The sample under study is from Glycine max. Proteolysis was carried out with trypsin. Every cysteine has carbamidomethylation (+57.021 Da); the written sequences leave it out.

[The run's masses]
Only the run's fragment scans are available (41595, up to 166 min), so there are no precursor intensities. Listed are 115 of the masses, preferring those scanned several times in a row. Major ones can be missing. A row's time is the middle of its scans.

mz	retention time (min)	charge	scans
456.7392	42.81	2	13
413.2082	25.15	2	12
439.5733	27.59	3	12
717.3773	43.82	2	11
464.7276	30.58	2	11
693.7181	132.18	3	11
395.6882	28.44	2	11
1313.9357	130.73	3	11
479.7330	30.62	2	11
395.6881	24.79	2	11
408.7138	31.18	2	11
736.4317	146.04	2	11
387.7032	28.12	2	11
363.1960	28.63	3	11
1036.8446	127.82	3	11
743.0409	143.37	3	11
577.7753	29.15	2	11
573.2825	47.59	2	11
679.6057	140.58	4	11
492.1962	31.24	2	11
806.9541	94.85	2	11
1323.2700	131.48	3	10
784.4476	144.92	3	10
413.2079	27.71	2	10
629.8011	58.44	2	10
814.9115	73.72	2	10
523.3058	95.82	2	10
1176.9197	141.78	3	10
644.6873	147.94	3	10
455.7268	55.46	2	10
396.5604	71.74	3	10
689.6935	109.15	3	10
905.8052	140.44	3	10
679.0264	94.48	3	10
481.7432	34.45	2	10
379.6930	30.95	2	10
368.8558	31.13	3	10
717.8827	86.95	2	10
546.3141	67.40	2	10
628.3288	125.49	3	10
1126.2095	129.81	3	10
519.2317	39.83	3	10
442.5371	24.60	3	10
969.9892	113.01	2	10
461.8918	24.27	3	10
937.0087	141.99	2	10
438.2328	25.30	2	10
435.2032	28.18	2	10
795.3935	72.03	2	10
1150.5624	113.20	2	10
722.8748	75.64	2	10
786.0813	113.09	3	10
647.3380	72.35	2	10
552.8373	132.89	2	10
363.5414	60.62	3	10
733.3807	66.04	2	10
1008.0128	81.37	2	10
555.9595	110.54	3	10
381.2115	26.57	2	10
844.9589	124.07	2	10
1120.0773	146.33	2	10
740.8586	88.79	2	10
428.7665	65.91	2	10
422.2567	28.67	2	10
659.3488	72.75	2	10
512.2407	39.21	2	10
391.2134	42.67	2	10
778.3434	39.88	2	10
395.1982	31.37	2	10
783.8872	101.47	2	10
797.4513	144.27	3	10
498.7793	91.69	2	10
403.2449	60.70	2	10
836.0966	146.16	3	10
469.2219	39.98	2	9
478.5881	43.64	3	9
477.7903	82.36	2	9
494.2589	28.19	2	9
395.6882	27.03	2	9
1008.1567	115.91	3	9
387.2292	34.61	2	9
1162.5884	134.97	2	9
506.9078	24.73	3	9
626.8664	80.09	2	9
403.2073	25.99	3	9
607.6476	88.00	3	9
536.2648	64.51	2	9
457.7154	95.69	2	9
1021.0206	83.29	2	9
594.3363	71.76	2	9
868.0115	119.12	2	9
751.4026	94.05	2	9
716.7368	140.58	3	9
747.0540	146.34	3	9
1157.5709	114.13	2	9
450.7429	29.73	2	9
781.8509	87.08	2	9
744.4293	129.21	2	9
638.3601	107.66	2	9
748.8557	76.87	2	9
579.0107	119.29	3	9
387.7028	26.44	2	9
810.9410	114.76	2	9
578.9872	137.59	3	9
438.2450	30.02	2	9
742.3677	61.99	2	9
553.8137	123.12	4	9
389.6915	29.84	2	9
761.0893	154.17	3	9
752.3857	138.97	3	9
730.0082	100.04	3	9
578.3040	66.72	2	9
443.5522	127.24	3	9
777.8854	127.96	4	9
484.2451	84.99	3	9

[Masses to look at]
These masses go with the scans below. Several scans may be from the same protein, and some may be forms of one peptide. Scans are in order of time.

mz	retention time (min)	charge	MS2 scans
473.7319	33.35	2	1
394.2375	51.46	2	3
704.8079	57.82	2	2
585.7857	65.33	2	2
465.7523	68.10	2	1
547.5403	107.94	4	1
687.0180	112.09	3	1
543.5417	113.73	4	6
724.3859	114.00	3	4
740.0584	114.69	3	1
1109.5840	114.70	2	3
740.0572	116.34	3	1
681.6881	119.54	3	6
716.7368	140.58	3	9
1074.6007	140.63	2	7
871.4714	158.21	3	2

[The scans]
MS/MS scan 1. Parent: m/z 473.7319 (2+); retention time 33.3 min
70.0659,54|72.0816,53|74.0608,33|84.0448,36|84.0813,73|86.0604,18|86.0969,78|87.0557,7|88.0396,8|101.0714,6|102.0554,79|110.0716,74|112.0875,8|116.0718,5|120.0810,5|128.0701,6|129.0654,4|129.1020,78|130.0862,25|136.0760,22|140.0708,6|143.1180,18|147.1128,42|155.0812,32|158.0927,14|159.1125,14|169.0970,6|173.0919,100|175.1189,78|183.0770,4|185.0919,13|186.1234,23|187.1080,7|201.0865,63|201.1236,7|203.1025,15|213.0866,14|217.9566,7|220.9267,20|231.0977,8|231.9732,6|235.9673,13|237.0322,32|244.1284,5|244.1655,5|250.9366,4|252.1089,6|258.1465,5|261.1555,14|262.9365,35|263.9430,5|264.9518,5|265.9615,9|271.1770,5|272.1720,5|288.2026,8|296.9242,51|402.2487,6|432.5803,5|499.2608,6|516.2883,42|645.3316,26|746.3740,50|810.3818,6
Candidates, best first:
- AETENNLR | near certain, 99%
Matched peaks: {"y_1": 175.1189, "y_2": 288.2026, "y_3": 402.2487, "y_4": 516.2883, "y_5": 645.3316, "y_6": 746.3740, "b_2": 201.0865, "y_1-NH3": 158.0927, "y_2-NH3": 271.1770, "y_4-NH3": 499.2608, "b_2-H2O": 183.0770, "a_2": 173.0919, "imm(T)": 74.0608, "imm(E-H2O)": 84.0448, "imm(L/I)": 86.0969, "imm(N)": 87.0557, "imm(E)": 102.0554, "imm(R-NH3)": 112.0875}

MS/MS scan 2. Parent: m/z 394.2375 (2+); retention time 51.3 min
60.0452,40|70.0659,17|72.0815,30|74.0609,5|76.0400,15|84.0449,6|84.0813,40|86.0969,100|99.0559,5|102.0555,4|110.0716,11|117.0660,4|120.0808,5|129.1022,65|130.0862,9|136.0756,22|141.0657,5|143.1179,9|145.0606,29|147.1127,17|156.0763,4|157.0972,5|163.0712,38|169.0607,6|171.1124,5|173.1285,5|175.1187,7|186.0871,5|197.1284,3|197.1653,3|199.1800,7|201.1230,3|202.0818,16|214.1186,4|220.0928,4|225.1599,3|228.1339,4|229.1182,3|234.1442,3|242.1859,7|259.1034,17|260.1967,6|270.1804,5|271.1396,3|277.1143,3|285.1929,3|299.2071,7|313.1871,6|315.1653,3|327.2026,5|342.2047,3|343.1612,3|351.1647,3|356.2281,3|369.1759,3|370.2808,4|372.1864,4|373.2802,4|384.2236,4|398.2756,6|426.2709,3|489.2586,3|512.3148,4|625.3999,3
Candidates, best first:
- LKGVLGGSG | near certain, 99%
Matched peaks: {"y_1": 76.0400, "y_2": 163.0712, "y_3": 220.0928, "y_4": 277.1143, "b_2": 242.1859, "b_3": 299.2071, "b_4": 398.2756, "b_7": 625.3999, "y_2-H2O": 145.0606, "y_3-H2O": 202.0818, "y_4-H2O": 259.1034, "y_5-H2O": 372.1864, "b_2-NH3": 225.1599, "a_4": 370.2808, "internal GV-CO": 129.1022, "internal LG-CO": 143.1179, "internal GV": 157.0972, "internal LG": 171.1124, "internal LGG": 228.1339, "internal GVL": 270.1804, "internal KGV": 285.1929, "internal LGGS": 315.1653, "internal GVLG": 327.2026, "imm(S)": 60.0452, "imm(V)": 72.0815, "imm(K-NH3)": 84.0813, "imm(L/I)": 86.0969}

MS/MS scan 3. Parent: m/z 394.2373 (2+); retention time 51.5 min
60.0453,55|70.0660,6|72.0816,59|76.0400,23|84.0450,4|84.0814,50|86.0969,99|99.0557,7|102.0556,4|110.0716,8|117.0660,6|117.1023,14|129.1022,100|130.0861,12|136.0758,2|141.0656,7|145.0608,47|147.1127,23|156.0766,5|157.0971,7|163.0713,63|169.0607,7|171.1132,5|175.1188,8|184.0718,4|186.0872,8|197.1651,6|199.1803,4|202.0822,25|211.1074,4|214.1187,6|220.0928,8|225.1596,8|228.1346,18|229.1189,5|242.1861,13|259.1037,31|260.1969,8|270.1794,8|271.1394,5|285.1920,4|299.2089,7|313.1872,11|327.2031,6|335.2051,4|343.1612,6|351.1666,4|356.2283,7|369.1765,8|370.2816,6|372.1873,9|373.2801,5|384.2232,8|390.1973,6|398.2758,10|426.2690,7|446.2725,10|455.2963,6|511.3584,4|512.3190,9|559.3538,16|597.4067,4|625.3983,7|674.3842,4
Same precursor as scan 2 and at about the same time. Shared peaks include scan 2's b_2, b_3, b_4, b_7, y_1, y_2 and y_3.
Candidates, best first:
- LKGVLGGSG | near certain, 99%
Matched peaks: {"y_1": 76.0400, "y_2": 163.0713, "y_3": 220.0928, "y_5": 390.1973, "y_8": 674.3842, "b_2": 242.1861, "b_3": 299.2089, "b_4": 398.2758, "b_5": 511.3584, "b_7": 625.3983, "y_2-H2O": 145.0608, "y_3-H2O": 202.0822, "y_4-H2O": 259.1037, "y_5-H2O": 372.1873, "b_2-NH3": 225.1596, "a_4": 370.2816, "a_7": 597.4067, "internal GV-CO": 129.1022, "internal GV": 157.0971, "internal LG": 171.1132, "internal LGG": 228.1346, "internal GVL": 270.1794, "internal KGV": 285.1920, "internal GVLG": 327.2031, "imm(S)": 60.0453, "imm(V)": 72.0816, "imm(K-NH3)": 84.0814, "imm(L/I)": 86.0969}

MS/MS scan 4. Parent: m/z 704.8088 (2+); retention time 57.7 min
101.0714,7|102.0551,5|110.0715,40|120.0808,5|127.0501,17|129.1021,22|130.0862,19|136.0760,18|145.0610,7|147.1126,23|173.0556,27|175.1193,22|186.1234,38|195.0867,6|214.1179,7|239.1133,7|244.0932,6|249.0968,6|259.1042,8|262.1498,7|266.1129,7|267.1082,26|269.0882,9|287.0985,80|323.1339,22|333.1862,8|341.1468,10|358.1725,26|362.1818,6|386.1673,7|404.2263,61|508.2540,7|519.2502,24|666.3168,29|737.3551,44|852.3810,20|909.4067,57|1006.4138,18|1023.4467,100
Candidates, best first:
- GDNVNGDAFDAASR | near certain, 99%
Matched peaks: {"y_1": 175.1193, "y_2": 262.1498, "y_3": 333.1862, "y_4": 404.2263, "y_5": 519.2502, "y_6": 666.3168, "y_7": 737.3551, "y_8": 852.3810, "y_9": 909.4067, "y_10": 1023.4467, "b_2": 173.0556, "b_3": 287.0985, "b_4": 386.1673, "y_10-NH3": 1006.4138, "b_3-H2O": 269.0882, "a_2": 145.0610, "a_3": 259.1042, "a_4": 358.1725, "internal NV-CO": 186.1234, "internal NV": 214.1179, "internal GDA": 244.0932, "imm(F)": 120.0808}

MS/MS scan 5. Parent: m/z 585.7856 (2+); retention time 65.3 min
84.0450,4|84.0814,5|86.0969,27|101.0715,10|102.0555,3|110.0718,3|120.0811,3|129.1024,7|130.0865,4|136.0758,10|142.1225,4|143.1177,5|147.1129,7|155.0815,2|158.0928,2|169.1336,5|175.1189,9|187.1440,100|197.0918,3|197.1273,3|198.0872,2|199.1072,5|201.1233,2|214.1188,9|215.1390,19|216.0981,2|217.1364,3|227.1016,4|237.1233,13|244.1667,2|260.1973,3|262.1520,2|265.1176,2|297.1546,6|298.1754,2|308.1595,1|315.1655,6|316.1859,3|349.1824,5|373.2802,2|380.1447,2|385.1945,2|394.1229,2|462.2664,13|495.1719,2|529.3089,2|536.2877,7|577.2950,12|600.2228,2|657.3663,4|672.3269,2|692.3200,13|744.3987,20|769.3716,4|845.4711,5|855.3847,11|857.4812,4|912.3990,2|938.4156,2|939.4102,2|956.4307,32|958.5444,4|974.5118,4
Candidates, best first:
- TITYDDLSSR | near certain, 99%
Matched peaks: {"y_1": 175.1189, "y_2": 262.1520, "y_3": 349.1824, "y_4": 462.2664, "y_5": 577.2950, "y_6": 692.3200, "y_7": 855.3847, "y_8": 956.4307, "b_2": 215.1390, "b_3": 316.1859, "y_1-NH3": 158.0928, "y_8-H2O": 938.4156, "y_8-NH3": 939.4102, "b_2-H2O": 197.1273, "b_3-H2O": 298.1754, "a_2": 187.1440, "internal LS": 201.1233, "internal TY-CO": 237.1233, "internal TY": 265.1176, "internal TYD": 380.1447, "internal YDD": 394.1229, "internal TYDD": 495.1719, "imm(L/I)": 86.0969, "imm(Y)": 136.0758}

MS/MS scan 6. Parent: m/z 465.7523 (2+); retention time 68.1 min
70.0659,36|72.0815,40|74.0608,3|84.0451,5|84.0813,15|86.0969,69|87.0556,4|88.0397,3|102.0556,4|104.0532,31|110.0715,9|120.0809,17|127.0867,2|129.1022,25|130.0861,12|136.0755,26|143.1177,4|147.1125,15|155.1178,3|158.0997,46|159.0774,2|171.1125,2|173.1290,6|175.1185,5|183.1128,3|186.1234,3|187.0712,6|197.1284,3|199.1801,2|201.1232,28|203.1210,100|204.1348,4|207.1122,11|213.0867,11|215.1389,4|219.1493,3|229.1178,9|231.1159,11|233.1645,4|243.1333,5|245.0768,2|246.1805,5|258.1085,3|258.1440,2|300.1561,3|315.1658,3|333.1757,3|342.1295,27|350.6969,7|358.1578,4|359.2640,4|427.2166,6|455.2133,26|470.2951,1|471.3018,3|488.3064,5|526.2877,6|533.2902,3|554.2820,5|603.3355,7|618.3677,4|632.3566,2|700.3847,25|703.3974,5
Candidates, best first:
- MVPDELVK | near certain, 99%
Matched peaks: {"y_1": 147.1125, "y_2": 246.1805, "y_3": 359.2640, "y_4": 488.3064, "y_5": 603.3355, "y_6": 700.3847, "y_6 2+": 350.6969, "b_2": 231.1159, "y_1-H2O": 129.1022, "y_1-NH3": 130.0861, "y_4-H2O": 470.2951, "a_2": 203.1210, "internal VP": 197.1284, "internal PD": 213.0867, "internal EL-CO": 215.1389, "internal EL": 243.1333, "internal DE": 245.0768, "internal PDE": 342.1295, "internal DEL": 358.1578, "internal PDEL": 455.2133, "internal PDELV": 554.2820, "imm(P)": 70.0659, "imm(V)": 72.0815, "imm(E-H2O)": 84.0451, "imm(K-NH3)": 84.0813, "imm(L/I)": 86.0969, "imm(D)": 88.0397, "imm(E)": 102.0556, "imm(M)": 104.0532}

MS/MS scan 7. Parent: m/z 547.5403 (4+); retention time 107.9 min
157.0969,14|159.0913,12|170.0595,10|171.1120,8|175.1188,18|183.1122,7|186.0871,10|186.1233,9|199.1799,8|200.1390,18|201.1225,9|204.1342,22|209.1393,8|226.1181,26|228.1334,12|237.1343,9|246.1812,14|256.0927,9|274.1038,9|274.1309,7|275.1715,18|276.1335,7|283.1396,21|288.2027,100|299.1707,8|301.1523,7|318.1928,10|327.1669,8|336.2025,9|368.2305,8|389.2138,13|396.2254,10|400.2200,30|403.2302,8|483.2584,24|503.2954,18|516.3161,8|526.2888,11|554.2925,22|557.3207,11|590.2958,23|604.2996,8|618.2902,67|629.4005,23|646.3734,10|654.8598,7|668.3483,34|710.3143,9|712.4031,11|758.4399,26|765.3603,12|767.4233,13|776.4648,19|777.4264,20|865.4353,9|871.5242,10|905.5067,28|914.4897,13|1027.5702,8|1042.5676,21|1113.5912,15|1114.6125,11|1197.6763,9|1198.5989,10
Candidates, best first:
- KGDVM(ox)AFPQGLLHFQINAGK | near certain, 99%
Matched peaks: {"y_2": 204.1342, "y_3": 275.1715, "y_4": 389.2138, "y_7": 777.4264, "y_8": 914.4897, "y_9": 1027.5702, "y_11": 1197.6763, "b_2": 186.1233, "b_3": 301.1523, "b_4": 400.2200, "b_5 2+": 274.1309, "b_6": 618.2902, "b_7": 765.3603, "y_12-NH3 2+": 654.8598, "b_3-H2O": 283.1396, "b_5-CH4SO": 483.2584, "b_6-CH4SO": 554.2925, "a_6": 590.2958, "internal QGL": 299.1707, "internal PQGL": 396.2254}
Further peaks fit a co-eluting peptide: HVVFGQVIEGLNVVK, charge 3, m/z 546.65; its peaks: b_2 237.1343, y_2 246.1812, b_3 336.2025, y_6 629.4005, b_6 668.3483, y_7 758.4399, b_7 767.4233, y_8 871.5242

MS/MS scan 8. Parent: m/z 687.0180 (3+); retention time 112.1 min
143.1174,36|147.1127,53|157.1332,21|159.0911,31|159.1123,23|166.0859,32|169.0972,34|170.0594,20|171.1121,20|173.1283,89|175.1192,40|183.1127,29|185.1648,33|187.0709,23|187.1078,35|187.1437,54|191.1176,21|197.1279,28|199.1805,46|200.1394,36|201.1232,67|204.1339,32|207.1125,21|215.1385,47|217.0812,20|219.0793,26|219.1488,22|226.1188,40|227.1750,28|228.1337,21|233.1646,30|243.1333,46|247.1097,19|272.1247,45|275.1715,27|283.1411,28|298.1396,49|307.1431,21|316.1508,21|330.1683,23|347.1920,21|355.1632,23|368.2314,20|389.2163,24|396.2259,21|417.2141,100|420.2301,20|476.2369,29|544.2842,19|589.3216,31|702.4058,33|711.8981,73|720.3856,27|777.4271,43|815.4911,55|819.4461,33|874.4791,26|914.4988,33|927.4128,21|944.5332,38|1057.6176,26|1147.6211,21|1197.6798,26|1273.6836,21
Compared with scan 7, this peptide measures about 128.10 Da lighter. The peaks in common include scan 7's y_2, y_3, y_4, y_7, y_8 and y_11. Shifted by that mass: that scan's b_4 to 272.1247 (b_3 here).
Candidates, best first:
- GDVM(ox)AFPQGLLHFQINAGK | near certain, 99%
Matched peaks: {"y_1": 147.1127, "y_2": 204.1339, "y_3": 275.1715, "y_4": 389.2163, "y_7": 777.4271, "y_8": 914.4988, "y_11": 1197.6798, "y_13 2+": 711.8981, "b_3": 272.1247, "y_2-NH3": 187.1078, "b_4-CH4SO": 355.1632}

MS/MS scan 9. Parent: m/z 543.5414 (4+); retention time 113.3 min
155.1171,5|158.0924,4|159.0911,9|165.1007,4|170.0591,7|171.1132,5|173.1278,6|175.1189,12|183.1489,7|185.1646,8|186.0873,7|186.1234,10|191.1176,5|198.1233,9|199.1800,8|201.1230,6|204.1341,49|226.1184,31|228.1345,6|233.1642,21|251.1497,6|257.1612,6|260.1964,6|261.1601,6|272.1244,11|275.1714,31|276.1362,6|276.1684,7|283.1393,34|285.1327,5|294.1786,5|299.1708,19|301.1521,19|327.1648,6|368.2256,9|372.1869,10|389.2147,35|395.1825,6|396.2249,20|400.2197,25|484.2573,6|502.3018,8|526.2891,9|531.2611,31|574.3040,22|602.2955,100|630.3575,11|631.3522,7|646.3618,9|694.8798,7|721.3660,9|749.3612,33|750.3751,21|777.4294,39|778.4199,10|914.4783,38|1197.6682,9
Relative to scan 7, the neutral mass is about 16.00 Da lighter. The peaks in common include that scan's b_3, b_4, y_2, y_3, y_4, y_7, y_8 and y_11. Shifted by that mass: scan 7's b_6 to 602.2955, b_7 to 749.3612.
Candidates, best first:
- KGDVMAFPQGLLHFQINAGK | near certain, 99%
Matched peaks: {"y_2": 204.1341, "y_3": 275.1714, "y_4": 389.2147, "y_5": 502.3018, "y_6": 630.3575, "y_7": 777.4294, "y_8": 914.4783, "y_11": 1197.6682, "b_2": 186.1234, "b_3": 301.1521, "b_4": 400.2197, "b_5": 531.2611, "b_6": 602.2955, "b_7": 749.3612, "y_3-H2O": 257.1612, "y_4-NH3": 372.1869, "b_3-H2O": 283.1393, "a_6": 574.3040, "a_7": 721.3660, "internal QG-CO": 158.0924, "internal GL": 171.1132, "internal QG": 186.0873, "internal PQ-CO": 198.1233, "internal PQ": 226.1184, "internal IN": 228.1345, "internal LH": 251.1497, "internal GDV": 272.1244, "internal FQ": 276.1362, "internal HF": 285.1327, "internal QGL": 299.1708, "internal PQGL": 396.2249}

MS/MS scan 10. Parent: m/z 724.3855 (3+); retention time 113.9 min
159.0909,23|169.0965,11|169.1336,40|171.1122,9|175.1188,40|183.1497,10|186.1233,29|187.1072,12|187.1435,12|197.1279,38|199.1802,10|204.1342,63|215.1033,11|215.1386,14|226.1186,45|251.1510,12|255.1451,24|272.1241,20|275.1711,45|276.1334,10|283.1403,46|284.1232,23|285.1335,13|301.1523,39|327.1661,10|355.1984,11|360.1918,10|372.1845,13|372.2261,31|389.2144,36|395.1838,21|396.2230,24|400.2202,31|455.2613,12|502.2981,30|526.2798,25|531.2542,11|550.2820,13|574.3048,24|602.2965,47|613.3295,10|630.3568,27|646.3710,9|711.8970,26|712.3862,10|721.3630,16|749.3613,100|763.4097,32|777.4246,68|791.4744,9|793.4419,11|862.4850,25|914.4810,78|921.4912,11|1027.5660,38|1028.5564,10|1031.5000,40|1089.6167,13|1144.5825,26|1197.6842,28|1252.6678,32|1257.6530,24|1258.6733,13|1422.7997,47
Same neutral mass as scan 9, in a different charge state. The peaks in common include scan 9's y_2, y_3, y_4, y_5, y_6, y_7, y_8 and y_11.
Candidates, best first:
- KGDVMAFPQGLLHFQINAGK | near certain, 99%
Matched peaks: {"y_2": 204.1342, "y_3": 275.1711, "y_4": 389.2144, "y_5": 502.2981, "y_6": 630.3568, "y_7": 777.4246, "y_8": 914.4810, "y_9": 1027.5660, "y_11": 1197.6842, "y_13": 1422.7997, "y_13 2+": 711.8970, "b_2": 186.1233, "b_3": 301.1523, "b_4": 400.2202, "b_5": 531.2542, "b_6": 602.2965, "b_7": 749.3613, "b_10": 1031.5000, "b_11": 1144.5825, "b_12": 1257.6530, "y_2-NH3": 187.1072, "y_4-NH3": 372.1845, "y_6-NH3": 613.3295, "b_2-NH3": 169.0965, "b_3-H2O": 283.1403, "b_3-NH3": 284.1232, "a_4": 372.2261, "a_6": 574.3048, "internal GL": 171.1122, "internal DV": 215.1033, "internal PQ": 226.1186, "internal LH": 251.1510, "internal GDV": 272.1241, "internal FQ": 276.1334, "internal HF": 285.1335, "internal PQGL": 396.2230, "internal LHFQ": 526.2798, "internal PQGLLH": 646.3710}

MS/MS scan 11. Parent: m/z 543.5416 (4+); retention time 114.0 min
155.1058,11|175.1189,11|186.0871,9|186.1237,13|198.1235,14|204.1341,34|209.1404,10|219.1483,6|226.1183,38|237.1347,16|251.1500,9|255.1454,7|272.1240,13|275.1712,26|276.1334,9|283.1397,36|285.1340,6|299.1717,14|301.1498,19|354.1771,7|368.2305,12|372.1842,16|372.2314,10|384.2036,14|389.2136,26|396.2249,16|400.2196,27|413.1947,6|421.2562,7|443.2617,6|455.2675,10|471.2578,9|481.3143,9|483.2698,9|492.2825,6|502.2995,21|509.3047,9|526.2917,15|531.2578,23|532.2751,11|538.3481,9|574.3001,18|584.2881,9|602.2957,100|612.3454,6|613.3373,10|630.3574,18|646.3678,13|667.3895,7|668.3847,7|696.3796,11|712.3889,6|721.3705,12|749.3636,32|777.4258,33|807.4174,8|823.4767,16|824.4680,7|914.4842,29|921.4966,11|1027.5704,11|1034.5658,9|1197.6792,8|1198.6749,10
Same precursor as scan 9. Shared peaks include scan 9's y_2, y_3, y_4, y_5, y_6, y_7, y_8 and y_11.
Candidates, best first:
- KGDVMAFPQGLLHFQINAGK | near certain, 99%
Matched peaks: {"y_2": 204.1341, "y_3": 275.1712, "y_4": 389.2136, "y_5": 502.2995, "y_6": 630.3574, "y_7": 777.4258, "y_8": 914.4842, "y_9": 1027.5704, "y_11": 1197.6792, "b_2": 186.1237, "b_3": 301.1498, "b_4": 400.2196, "b_5": 531.2578, "b_6": 602.2957, "b_7": 749.3636, "y_4-NH3": 372.1842, "b_3-H2O": 283.1397, "b_6-H2O": 584.2881, "a_6": 574.3001, "a_7": 721.3705, "internal QG": 186.0871, "internal PQ-CO": 198.1235, "internal PQ": 226.1183, "internal LH": 251.1500, "internal GDV": 272.1240, "internal FQ": 276.1334, "internal HF": 285.1340, "internal QGL": 299.1717, "internal PQGL": 396.2249, "internal HFQ": 413.1947, "internal GLLH": 421.2562, "internal PQGLL": 509.3047, "internal PQGLLH": 646.3678, "y_11 iso1": 1198.6749}

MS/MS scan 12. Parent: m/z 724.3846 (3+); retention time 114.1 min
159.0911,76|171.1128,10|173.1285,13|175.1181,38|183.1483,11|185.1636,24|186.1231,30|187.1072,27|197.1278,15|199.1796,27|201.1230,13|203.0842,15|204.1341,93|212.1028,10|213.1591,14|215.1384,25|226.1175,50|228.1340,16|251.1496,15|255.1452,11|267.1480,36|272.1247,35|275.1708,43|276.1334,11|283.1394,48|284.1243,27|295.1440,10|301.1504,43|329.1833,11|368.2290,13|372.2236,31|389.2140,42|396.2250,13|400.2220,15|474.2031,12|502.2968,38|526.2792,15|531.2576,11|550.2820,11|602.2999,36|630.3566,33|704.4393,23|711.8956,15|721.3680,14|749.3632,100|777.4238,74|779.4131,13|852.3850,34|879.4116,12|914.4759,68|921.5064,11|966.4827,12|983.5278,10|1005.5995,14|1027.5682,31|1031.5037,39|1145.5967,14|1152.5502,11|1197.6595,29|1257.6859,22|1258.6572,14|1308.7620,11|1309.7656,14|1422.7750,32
Same precursor as scan 10 and at about the same time. Shared peaks include scan 10's y_5, y_6, y_7, y_8, y_9, y_11, y_13 and y_13 2+.
Candidates, best first:
- KGDVMAFPQGLLHFQINAGK | near certain, 99%
Matched peaks: {"y_2": 204.1341, "y_3": 275.1708, "y_4": 389.2140, "y_5": 502.2968, "y_6": 630.3566, "y_7": 777.4238, "y_8": 914.4759, "y_9": 1027.5682, "y_11": 1197.6595, "y_13": 1422.7750, "y_13 2+": 711.8956, "b_2": 186.1231, "b_3": 301.1504, "b_4": 400.2220, "b_5": 531.2576, "b_6": 602.2999, "b_7": 749.3632, "b_10": 1031.5037, "y_2-NH3": 187.1072, "b_3-H2O": 283.1394, "b_3-NH3": 284.1243, "a_4": 372.2236, "a_7": 721.3680, "internal GL": 171.1128, "internal MA": 203.0842, "internal PQ": 226.1175, "internal IN": 228.1340, "internal LH": 251.1496, "internal GDV": 272.1247, "internal FQ": 276.1334, "internal PQGL": 396.2250, "internal LHFQ": 526.2792}

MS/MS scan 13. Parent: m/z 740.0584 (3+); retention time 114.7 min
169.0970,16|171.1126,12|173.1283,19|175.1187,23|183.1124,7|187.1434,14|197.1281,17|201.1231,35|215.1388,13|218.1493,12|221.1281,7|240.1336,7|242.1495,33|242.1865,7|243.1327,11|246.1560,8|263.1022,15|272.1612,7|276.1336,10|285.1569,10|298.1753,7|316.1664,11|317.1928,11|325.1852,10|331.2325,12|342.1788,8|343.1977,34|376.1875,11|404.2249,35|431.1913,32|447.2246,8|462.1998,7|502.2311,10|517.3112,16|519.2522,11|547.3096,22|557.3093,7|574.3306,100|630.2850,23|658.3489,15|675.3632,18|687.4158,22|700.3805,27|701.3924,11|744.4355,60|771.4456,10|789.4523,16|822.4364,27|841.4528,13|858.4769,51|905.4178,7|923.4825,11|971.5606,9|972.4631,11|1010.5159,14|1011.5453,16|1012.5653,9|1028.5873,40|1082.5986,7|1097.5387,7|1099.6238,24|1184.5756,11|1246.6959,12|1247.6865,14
Candidates, best first:
- AAVTPAFDAQFAGLNGLGISAAR | near certain, 99%
Matched peaks: {"y_1": 175.1187, "y_2": 246.1560, "y_3": 317.1928, "y_4": 404.2249, "y_5": 517.3112, "y_6": 574.3306, "y_7": 687.4158, "y_8": 744.4355, "y_9": 858.4769, "y_10": 971.5606, "y_11": 1028.5873, "y_12": 1099.6238, "y_13": 1246.6959, "b_3": 242.1495, "b_4": 343.1977, "b_7": 658.3489, "y_6-NH3": 557.3093, "y_9-NH3": 841.4528, "y_11-NH3": 1011.5453, "y_12-NH3": 1082.5986, "b_4-H2O": 325.1852, "internal PA": 169.0970, "internal AV": 171.1126, "internal VT-CO": 173.1283, "internal VT-H2O": 183.1124, "internal VT": 201.1231, "internal FD": 263.1022, "internal AVT": 272.1612, "internal QF": 276.1336, "internal GLN": 285.1569, "internal VTP": 298.1753, "internal PAF": 316.1664, "internal GLNG": 342.1788, "internal PAFD": 431.1913, "internal FDAQ": 462.1998, "internal PAFDA": 502.2311, "internal PAFDAQ": 630.2850}
Further peaks fit a co-eluting peptide: LKDFLATIESSSTFQSEIAK, charge 3, m/z 739.05; its peaks: y_2 218.1493, b_2 242.1865, y_3 331.2325, y_5 547.3096, y_6 675.3632, b_7 789.4523, y_7 822.4364, y_8 923.4825, y_9 1010.5159, y_11 1184.5756

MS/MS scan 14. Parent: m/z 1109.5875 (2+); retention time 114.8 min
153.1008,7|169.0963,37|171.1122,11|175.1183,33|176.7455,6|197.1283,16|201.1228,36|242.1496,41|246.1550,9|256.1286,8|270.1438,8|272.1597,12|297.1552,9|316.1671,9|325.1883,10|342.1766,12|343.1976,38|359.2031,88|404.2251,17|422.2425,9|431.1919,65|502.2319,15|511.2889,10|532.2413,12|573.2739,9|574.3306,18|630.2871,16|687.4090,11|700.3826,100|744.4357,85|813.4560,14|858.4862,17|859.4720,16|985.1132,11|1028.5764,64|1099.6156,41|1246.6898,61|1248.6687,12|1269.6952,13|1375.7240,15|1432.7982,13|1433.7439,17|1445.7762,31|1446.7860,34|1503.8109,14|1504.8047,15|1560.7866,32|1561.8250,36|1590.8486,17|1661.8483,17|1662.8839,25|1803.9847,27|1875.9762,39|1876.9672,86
The same neutral mass as scan 13, at another charge and at about the same time. Shared peaks include that scan's y_4, y_6, y_7, y_8, y_9, y_11, y_12 and y_13.
Candidates, best first:
- AAVTPAFDAQFAGLNGLGISAAR | near certain, 99%
Matched peaks: {"y_1": 175.1183, "y_2": 246.1550, "y_4": 404.2251, "y_6": 574.3306, "y_7": 687.4090, "y_8": 744.4357, "y_9": 858.4862, "y_11": 1028.5764, "y_12": 1099.6156, "y_13": 1246.6898, "y_15": 1445.7762, "y_16": 1560.7866, "y_19": 1875.9762, "b_3": 242.1496, "b_4": 343.1976, "b_6": 511.2889, "b_4-H2O": 325.1883, "b_5-H2O": 422.2425, "internal TPA": 270.1438, "internal AVT": 272.1597, "internal PAF": 316.1671, "internal GLNG": 342.1766, "internal PAFD": 431.1919, "internal PAFDA": 502.2319, "internal PAFDAQ": 630.2871, "y_15 iso1": 1446.7860, "y_19 iso1": 1876.9672}

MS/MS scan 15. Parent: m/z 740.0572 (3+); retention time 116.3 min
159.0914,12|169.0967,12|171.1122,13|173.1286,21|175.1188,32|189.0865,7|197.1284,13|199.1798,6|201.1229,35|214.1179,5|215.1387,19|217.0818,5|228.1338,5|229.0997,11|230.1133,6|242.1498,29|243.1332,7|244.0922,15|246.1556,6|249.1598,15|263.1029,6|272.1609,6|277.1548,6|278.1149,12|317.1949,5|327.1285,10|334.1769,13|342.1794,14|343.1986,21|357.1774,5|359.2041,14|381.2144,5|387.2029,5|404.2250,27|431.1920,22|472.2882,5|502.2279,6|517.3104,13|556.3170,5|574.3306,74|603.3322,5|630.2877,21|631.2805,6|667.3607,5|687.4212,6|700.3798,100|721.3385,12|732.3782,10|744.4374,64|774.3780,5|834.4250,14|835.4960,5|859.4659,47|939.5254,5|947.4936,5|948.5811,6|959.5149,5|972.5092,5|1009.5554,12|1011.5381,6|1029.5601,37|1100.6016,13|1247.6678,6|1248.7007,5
Same precursor as scan 13, but 2 min later. Shared peaks include scan 13's y_1, y_2, y_3, y_4, y_5, y_6, y_7 and y_8.
Candidates, best first:
- AAVTPAFDAQFAGLNGLGISAAR | very likely, 90%
Matched peaks: {"y_1": 175.1188, "y_2": 246.1556, "y_3": 317.1949, "y_4": 404.2250, "y_5": 517.3104, "y_6": 574.3306, "y_7": 687.4212, "y_8": 744.4374, "b_3": 242.1498, "b_4": 343.1986, "y_4-NH3": 387.2029, "y_6-H2O": 556.3170, "internal GLG": 228.1338, "internal SAA": 230.1133, "internal AVT": 272.1609, "internal GLNG": 342.1794, "internal PAFD": 431.1920, "internal PAFDA": 502.2279, "internal PAFDAQ": 630.2877}

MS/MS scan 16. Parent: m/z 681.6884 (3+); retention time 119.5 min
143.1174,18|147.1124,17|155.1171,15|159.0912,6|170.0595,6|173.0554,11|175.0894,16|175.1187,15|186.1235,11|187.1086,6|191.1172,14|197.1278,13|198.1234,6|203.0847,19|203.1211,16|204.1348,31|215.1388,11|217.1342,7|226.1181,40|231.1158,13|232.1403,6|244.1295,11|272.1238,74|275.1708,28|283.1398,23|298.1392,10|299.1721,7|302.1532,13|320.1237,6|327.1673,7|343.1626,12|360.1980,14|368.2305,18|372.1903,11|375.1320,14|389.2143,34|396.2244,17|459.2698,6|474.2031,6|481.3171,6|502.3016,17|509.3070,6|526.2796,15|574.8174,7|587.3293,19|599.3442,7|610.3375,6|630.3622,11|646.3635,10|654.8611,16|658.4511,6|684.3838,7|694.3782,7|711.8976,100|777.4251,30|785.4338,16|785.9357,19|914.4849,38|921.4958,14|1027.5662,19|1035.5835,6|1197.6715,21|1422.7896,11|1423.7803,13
Against scan 8, the neutral mass is about 15.99 Da lighter. Recurring here: scan 8's y_1, y_2, y_3, y_4, y_7, y_8, y_11 and y_13 2+.
Candidates, best first:
- GDVMAFPQGLLHFQINAGK | near certain, 99%
Matched peaks: {"y_1": 147.1124, "y_2": 204.1348, "y_3": 275.1708, "y_4": 389.2143, "y_5": 502.3016, "y_6": 630.3622, "y_7": 777.4251, "y_8": 914.4849, "y_9": 1027.5662, "y_11": 1197.6715, "y_11 2+": 599.3442, "y_13": 1422.7896, "y_13 2+": 711.8976, "y_14 2+": 785.4338, "b_2": 173.0554, "b_3": 272.1238, "b_5": 474.2031, "y_2-H2O": 186.1235, "y_2-NH3": 187.1086, "y_4-NH3": 372.1903, "y_12-NH3 2+": 654.8611, "a_3": 244.1295, "internal MA-CO": 175.0894, "internal PQ-CO": 198.1234, "internal MA": 203.0847, "internal VM-CO": 203.1211, "internal PQ": 226.1181, "internal VM": 231.1158, "internal PQG": 283.1398, "internal QGL": 299.1721, "internal VMA": 302.1532, "internal PQGL": 396.2244, "internal PQGLL": 509.3070, "internal LHFQ": 526.2796, "internal PQGLLH": 646.3635, "y_14 2+ iso1": 785.9357}

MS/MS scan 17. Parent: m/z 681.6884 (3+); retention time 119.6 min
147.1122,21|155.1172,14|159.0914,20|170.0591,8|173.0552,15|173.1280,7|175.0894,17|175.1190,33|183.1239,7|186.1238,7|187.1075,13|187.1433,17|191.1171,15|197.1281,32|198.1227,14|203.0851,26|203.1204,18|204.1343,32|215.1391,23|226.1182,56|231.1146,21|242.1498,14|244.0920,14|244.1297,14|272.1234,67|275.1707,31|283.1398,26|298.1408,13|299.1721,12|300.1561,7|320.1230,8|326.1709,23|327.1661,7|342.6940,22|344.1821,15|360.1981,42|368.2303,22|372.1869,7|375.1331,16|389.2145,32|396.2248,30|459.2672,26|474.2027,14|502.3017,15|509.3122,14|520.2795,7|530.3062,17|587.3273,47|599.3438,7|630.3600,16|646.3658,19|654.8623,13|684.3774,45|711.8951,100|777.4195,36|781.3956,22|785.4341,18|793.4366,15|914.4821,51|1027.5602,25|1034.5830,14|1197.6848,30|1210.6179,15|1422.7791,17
The same precursor as scan 16 and at about the same time. Recurring here: that scan's y_7, y_8, y_9, y_11, y_11 2+, y_13, y_13 2+ and y_14 2+.
Candidates, best first:
- GDVMAFPQGLLHFQINAGK | near certain, 99%
Matched peaks: {"y_1": 147.1122, "y_2": 204.1343, "y_3": 275.1707, "y_4": 389.2145, "y_5": 502.3017, "y_6": 630.3600, "y_7": 777.4195, "y_8": 914.4821, "y_9": 1027.5602, "y_11": 1197.6848, "y_11 2+": 599.3438, "y_13": 1422.7791, "y_13 2+": 711.8951, "y_14 2+": 785.4341, "b_2": 173.0552, "b_3": 272.1234, "b_5": 474.2027, "y_2-H2O": 186.1238, "y_2-NH3": 187.1075, "y_4-NH3": 372.1869, "y_12-NH3 2+": 654.8623, "a_3": 244.1297, "internal MA-CO": 175.0894, "internal PQ-CO": 198.1227, "internal MA": 203.0851, "internal VM-CO": 203.1204, "internal PQ": 226.1182, "internal VM": 231.1146, "internal QI": 242.1498, "internal PQG": 283.1398, "internal QGL": 299.1721, "internal PQGL": 396.2248, "internal PQGLLH": 646.3658}

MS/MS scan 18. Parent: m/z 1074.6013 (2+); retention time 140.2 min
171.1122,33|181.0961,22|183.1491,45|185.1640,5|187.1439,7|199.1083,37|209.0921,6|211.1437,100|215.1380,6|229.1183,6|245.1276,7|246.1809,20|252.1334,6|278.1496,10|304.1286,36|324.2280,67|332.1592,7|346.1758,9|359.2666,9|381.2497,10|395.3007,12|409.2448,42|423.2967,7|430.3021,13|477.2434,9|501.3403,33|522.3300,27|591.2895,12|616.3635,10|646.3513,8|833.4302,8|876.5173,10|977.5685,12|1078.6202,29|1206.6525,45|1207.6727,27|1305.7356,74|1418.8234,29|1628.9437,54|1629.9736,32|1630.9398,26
Candidates, best first:
- SSFPTPLIVQTTFLDAALVK | near certain, 99%
Matched peaks: {"y_2": 246.1809, "y_3": 359.2666, "y_4": 430.3021, "y_5": 501.3403, "y_6": 616.3635, "y_8": 876.5173, "y_9": 977.5685, "y_10": 1078.6202, "y_11": 1206.6525, "y_12": 1305.7356, "y_13": 1418.8234, "y_15": 1628.9437, "b_3-H2O": 304.1286, "internal PLI": 324.2280, "internal SFP": 332.1592, "internal FPT": 346.1758, "internal PTPL": 409.2448, "internal PLIV": 423.2967, "internal PTPLI": 522.3300}

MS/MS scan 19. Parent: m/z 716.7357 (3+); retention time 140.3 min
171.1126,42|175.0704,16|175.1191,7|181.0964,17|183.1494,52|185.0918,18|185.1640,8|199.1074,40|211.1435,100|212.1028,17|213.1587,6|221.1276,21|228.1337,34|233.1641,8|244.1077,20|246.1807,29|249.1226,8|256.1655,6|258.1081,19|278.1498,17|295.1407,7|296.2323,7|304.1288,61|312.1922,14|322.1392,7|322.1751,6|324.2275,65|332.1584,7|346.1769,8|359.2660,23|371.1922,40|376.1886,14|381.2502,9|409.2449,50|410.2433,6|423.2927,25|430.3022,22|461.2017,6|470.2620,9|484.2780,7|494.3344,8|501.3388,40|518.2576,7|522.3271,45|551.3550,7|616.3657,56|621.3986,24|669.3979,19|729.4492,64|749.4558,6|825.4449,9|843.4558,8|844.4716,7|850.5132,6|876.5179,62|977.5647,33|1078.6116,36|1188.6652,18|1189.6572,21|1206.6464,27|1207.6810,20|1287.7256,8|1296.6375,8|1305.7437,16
Same neutral mass as scan 18, in a different charge state and at about the same time. Recurring here: scan 18's y_3, y_4, y_5, y_6, y_8, y_9, y_10 and y_12.
Candidates, best first:
- SSFPTPLIVQTTFLDAALVK | near certain, 99%
Matched peaks: {"y_2": 246.1807, "y_3": 359.2660, "y_4": 430.3022, "y_5": 501.3388, "y_6": 616.3657, "y_7": 729.4492, "y_8": 876.5179, "y_9": 977.5647, "y_10": 1078.6116, "y_12": 1305.7437, "b_2": 175.0704, "b_3": 322.1392, "b_8": 843.4558, "y_11-H2O": 1188.6652, "y_12-H2O": 1287.7256, "b_3-H2O": 304.1288, "b_8-H2O": 825.4449, "internal AAL": 256.1655, "internal DAA": 258.1081, "internal TPL": 312.1922, "internal PLI": 324.2275, "internal SFP": 332.1584, "internal FPT": 346.1769, "internal LDAA": 371.1922, "internal FLD": 376.1886, "internal PTPL": 409.2449, "internal PLIV": 423.2927, "internal PTPLI": 522.3271, "internal PLIVQ": 551.3550, "internal PTPLIV": 621.3986}

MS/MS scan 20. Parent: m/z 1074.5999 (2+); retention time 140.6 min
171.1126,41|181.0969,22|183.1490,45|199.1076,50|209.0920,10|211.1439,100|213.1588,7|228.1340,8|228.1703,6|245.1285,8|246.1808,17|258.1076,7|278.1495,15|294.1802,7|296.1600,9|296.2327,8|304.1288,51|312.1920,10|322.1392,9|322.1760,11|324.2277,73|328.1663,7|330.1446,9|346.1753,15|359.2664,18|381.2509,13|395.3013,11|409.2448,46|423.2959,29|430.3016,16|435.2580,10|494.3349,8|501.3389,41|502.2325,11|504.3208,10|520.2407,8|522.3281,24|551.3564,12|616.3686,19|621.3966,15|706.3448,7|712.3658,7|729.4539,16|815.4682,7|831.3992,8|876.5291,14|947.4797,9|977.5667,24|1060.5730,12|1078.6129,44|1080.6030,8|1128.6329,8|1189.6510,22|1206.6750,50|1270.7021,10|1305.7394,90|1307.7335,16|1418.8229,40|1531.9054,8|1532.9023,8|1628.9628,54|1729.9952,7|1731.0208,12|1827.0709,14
The same neutral mass as scan 19, in a different charge state and at about the same time. Recurring here: that scan's y_3, y_4, y_5, y_6, y_7, y_9, y_10 and y_12.
Candidates, best first:
- SSFPTPLIVQTTFLDAALVK | near certain, 99%
Matched peaks: {"y_2": 246.1808, "y_3": 359.2664, "y_4": 430.3016, "y_5": 501.3389, "y_6": 616.3686, "y_7": 729.4539, "y_9": 977.5667, "y_10": 1078.6129, "y_11": 1206.6750, "y_12": 1305.7394, "y_13": 1418.8229, "y_14": 1531.9054, "y_15": 1628.9628, "y_16": 1729.9952, "y_17": 1827.0709, "b_3": 322.1392, "b_5": 520.2407, "y_2-H2O": 228.1703, "y_11-NH3": 1189.6510, "b_3-H2O": 304.1288, "b_5-H2O": 502.2325, "b_7-H2O": 712.3658, "internal PT-CO": 171.1126, "internal PT-H2O": 181.0969, "internal PL-CO": 183.1490, "internal PT": 199.1076, "internal PL": 211.1439, "internal IV": 213.1588, "internal VQ": 228.1340, "internal FP": 245.1285, "internal DAA": 258.1076, "internal PTP-H2O": 278.1495, "internal TPL-H2O": 294.1802, "internal PTP": 296.1600, "internal TPL": 312.1920, "internal PLI": 324.2277, "internal FPT-H2O": 328.1663, "internal FPT": 346.1753, "internal PTPL": 409.2448, "internal PLIV": 423.2959, "internal PTPLI": 522.3281, "internal PLIVQ": 551.3564, "internal PTPLIV": 621.3966, "y_14 iso1": 1532.9023}

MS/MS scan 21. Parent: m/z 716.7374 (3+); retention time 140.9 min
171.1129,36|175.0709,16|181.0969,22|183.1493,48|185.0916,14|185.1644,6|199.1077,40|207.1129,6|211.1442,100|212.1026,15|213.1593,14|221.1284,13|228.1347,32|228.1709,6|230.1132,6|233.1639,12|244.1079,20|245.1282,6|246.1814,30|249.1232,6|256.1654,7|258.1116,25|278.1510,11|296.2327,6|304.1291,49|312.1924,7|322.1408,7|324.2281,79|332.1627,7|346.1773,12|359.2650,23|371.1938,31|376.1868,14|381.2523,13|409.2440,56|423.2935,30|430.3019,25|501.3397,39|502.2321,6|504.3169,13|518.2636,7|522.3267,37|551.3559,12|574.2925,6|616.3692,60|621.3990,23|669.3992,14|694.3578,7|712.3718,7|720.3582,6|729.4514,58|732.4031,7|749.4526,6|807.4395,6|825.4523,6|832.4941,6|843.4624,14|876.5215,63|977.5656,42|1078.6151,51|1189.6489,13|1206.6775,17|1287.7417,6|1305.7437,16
The same neutral mass as scan 18, in a different charge state. Shared peaks include that scan's y_4, y_5, y_6, y_8, y_9, y_10, y_11 and y_12.
Candidates, best first:
- SSFPTPLIVQTTFLDAALVK | near certain, 99%
Matched peaks: {"y_2": 246.1814, "y_3": 359.2650, "y_4": 430.3019, "y_5": 501.3397, "y_6": 616.3692, "y_7": 729.4514, "y_8": 876.5215, "y_9": 977.5656, "y_10": 1078.6151, "y_11": 1206.6775, "y_12": 1305.7437, "b_2": 175.0709, "b_3": 322.1408, "b_8": 843.4624, "y_2-H2O": 228.1709, "y_11-NH3": 1189.6489, "y_12-H2O": 1287.7417, "b_3-H2O": 304.1291, "b_5-H2O": 502.2321, "b_7-H2O": 712.3718, "b_8-H2O": 825.4523, "internal AAL": 256.1654, "internal TPL": 312.1924, "internal PLI": 324.2281, "internal SFP": 332.1627, "internal FPT": 346.1773, "internal LDAA": 371.1938, "internal FLD": 376.1868, "internal PTPL": 409.2440, "internal PLIV": 423.2935, "internal PTPLI": 522.3267, "internal PLIVQ": 551.3559, "internal PTPLIV": 621.3990}

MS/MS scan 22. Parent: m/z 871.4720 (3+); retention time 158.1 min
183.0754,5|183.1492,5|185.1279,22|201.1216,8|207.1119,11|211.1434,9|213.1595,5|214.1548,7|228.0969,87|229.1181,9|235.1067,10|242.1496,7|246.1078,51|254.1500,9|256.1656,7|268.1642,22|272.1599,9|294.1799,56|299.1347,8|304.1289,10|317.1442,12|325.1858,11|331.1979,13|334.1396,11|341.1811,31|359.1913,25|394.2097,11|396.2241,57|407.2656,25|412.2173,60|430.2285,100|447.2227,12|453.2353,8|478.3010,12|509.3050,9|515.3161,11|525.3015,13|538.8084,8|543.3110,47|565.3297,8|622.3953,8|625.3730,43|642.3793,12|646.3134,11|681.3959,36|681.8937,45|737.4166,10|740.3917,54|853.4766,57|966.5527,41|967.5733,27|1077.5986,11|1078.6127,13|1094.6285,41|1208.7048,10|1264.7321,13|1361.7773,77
Candidates, best first:
- SSALAIVSFSSSNPGLQILDFALFK | near certain, 99%
Matched peaks: {"y_2": 294.1799, "y_3": 407.2656, "y_4": 478.3010, "y_5": 625.3730, "y_6": 740.3917, "y_7": 853.4766, "y_8": 966.5527, "y_9": 1094.6285, "y_11": 1264.7321, "y_12": 1361.7773, "y_12 2+": 681.3959, "b_3": 246.1078, "b_4": 359.1913, "b_5": 430.2285, "b_6": 543.3110, "b_7": 642.3793, "y_9-NH3": 1077.5986, "y_9-H2O 2+": 538.8084, "b_3-H2O": 228.0969, "b_4-H2O": 341.1811, "b_5-H2O": 412.2173, "b_6-H2O": 525.3015, "a_4": 331.1979, "a_6": 515.3161, "internal AL": 185.1279, "internal LD-CO": 201.1216, "internal SF-CO": 207.1119, "internal IV": 213.1595, "internal LQ-CO": 214.1548, "internal LD": 229.1181, "internal SF": 235.1067, "internal LQ": 242.1496, "internal SAL-H2O": 254.1500, "internal ALA": 256.1656, "internal PGL": 268.1642, "internal SAL": 272.1599, "internal SNP": 299.1347, "internal DFA": 334.1396, "internal PGLQ": 396.2241, "internal LDFA": 447.2227, "internal PGLQI": 509.3050, "y_12 2+ iso1": 681.8937}

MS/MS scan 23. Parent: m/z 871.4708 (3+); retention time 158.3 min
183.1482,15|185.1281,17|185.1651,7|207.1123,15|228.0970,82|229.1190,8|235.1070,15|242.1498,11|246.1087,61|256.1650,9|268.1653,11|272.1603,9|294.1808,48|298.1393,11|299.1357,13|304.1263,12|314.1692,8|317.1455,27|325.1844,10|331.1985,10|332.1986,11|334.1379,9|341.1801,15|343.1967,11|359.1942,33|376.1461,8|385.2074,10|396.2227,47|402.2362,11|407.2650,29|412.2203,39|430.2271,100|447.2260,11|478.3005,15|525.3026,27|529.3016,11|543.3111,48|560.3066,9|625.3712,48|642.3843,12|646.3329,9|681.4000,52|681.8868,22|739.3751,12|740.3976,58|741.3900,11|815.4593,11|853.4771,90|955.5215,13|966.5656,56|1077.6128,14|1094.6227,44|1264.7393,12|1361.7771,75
Same precursor as scan 22 and at about the same time. Shared peaks include that scan's y_5, y_6, y_7, y_8, y_9, y_11, y_12 and y_12 2+.
Candidates, best first:
- SSALAIVSFSSSNPGLQILDFALFK | near certain, 99%
Matched peaks: {"y_2": 294.1808, "y_3": 407.2650, "y_4": 478.3005, "y_5": 625.3712, "y_6": 740.3976, "y_7": 853.4771, "y_8": 966.5656, "y_9": 1094.6227, "y_11": 1264.7393, "y_12": 1361.7771, "y_12 2+": 681.4000, "b_3": 246.1087, "b_4": 359.1942, "b_5": 430.2271, "b_6": 543.3111, "b_7": 642.3843, "y_9-NH3": 1077.6128, "b_3-H2O": 228.0970, "b_4-H2O": 341.1801, "b_5-H2O": 412.2203, "b_6-H2O": 525.3026, "a_4": 331.1985, "a_5": 402.2362, "internal AL": 185.1281, "internal SF-CO": 207.1123, "internal LD": 229.1190, "internal SF": 235.1070, "internal LQ": 242.1498, "internal ALA": 256.1650, "internal PGL": 268.1653, "internal SAL": 272.1603, "internal SNP": 299.1357, "internal FAL": 332.1986, "internal DFA": 334.1379, "internal SALA": 343.1967, "internal SSSN": 376.1461, "internal PGLQ": 396.2227, "internal LDFA": 447.2260}

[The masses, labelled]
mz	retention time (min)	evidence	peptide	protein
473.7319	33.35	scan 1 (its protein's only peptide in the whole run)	AETENNLR	Glutamyl-tRNA(Gln) amidotransferase subunit C, chloroplastic/mitochondrial (A0A0R0EL96) (rests on one peptide)
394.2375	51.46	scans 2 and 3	LKGVLGGSG	Germin-like protein (I1MSB1)
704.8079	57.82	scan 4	GDNVNGDAFDAASR	Phospho-2-dehydro-3-deoxyheptonate aldolase (A0A0R0G3L8)
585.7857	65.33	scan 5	TITYDDLSSR	Phospho-2-dehydro-3-deoxyheptonate aldolase (A0A0R0G3L8)
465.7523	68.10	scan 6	MVPDELVK	Phospho-2-dehydro-3-deoxyheptonate aldolase (A0A0R0G3L8)
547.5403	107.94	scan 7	KGDVM(ox)AFPQGLLHFQINAGK	Germin-like protein (I1MSB1)
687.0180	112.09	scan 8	GDVM(ox)AFPQGLLHFQINAGK	Germin-like protein (I1MSB1)
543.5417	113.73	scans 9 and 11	KGDVMAFPQGLLHFQINAGK	Germin-like protein (I1MSB1)
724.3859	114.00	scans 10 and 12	KGDVMAFPQGLLHFQINAGK	Germin-like protein (I1MSB1)
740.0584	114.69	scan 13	AAVTPAFDAQFAGLNGLGISAAR	Germin-like protein (I1MSB1)
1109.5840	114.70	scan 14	AAVTPAFDAQFAGLNGLGISAAR	Germin-like protein (I1MSB1)
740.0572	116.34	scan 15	AAVTPAFDAQFAGLNGLGISAAR	Germin-like protein (I1MSB1)
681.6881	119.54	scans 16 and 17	GDVMAFPQGLLHFQINAGK	Germin-like protein (I1MSB1)
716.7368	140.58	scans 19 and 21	SSFPTPLIVQTTFLDAALVK	Germin-like protein (I1MSB1)
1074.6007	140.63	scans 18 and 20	SSFPTPLIVQTTFLDAALVK	Germin-like protein (I1MSB1)
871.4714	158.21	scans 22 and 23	SSALAIVSFSSSNPGLQILDFALFK	Germin-like protein (I1MSB1)

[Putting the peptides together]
- Scans 2, 3, 7, 8, 9, 10, 11, 12, 13, 14, 15, 16, 17, 18, 19, 20, 21, 22 and 23: 6 peptides of Germin-like protein (LOC100800387, I1MSB1). These scans cover residues 66-88, 134-198 and 200-208 of its 208 residues.
- Scans 4, 5 and 6: 3 peptides of Phospho-2-dehydro-3-deoxyheptonate aldolase (LOC100789764, A0A0R0G3L8). These scans cover residues 172-185, 333-340 and 448-457 of its 495 residues.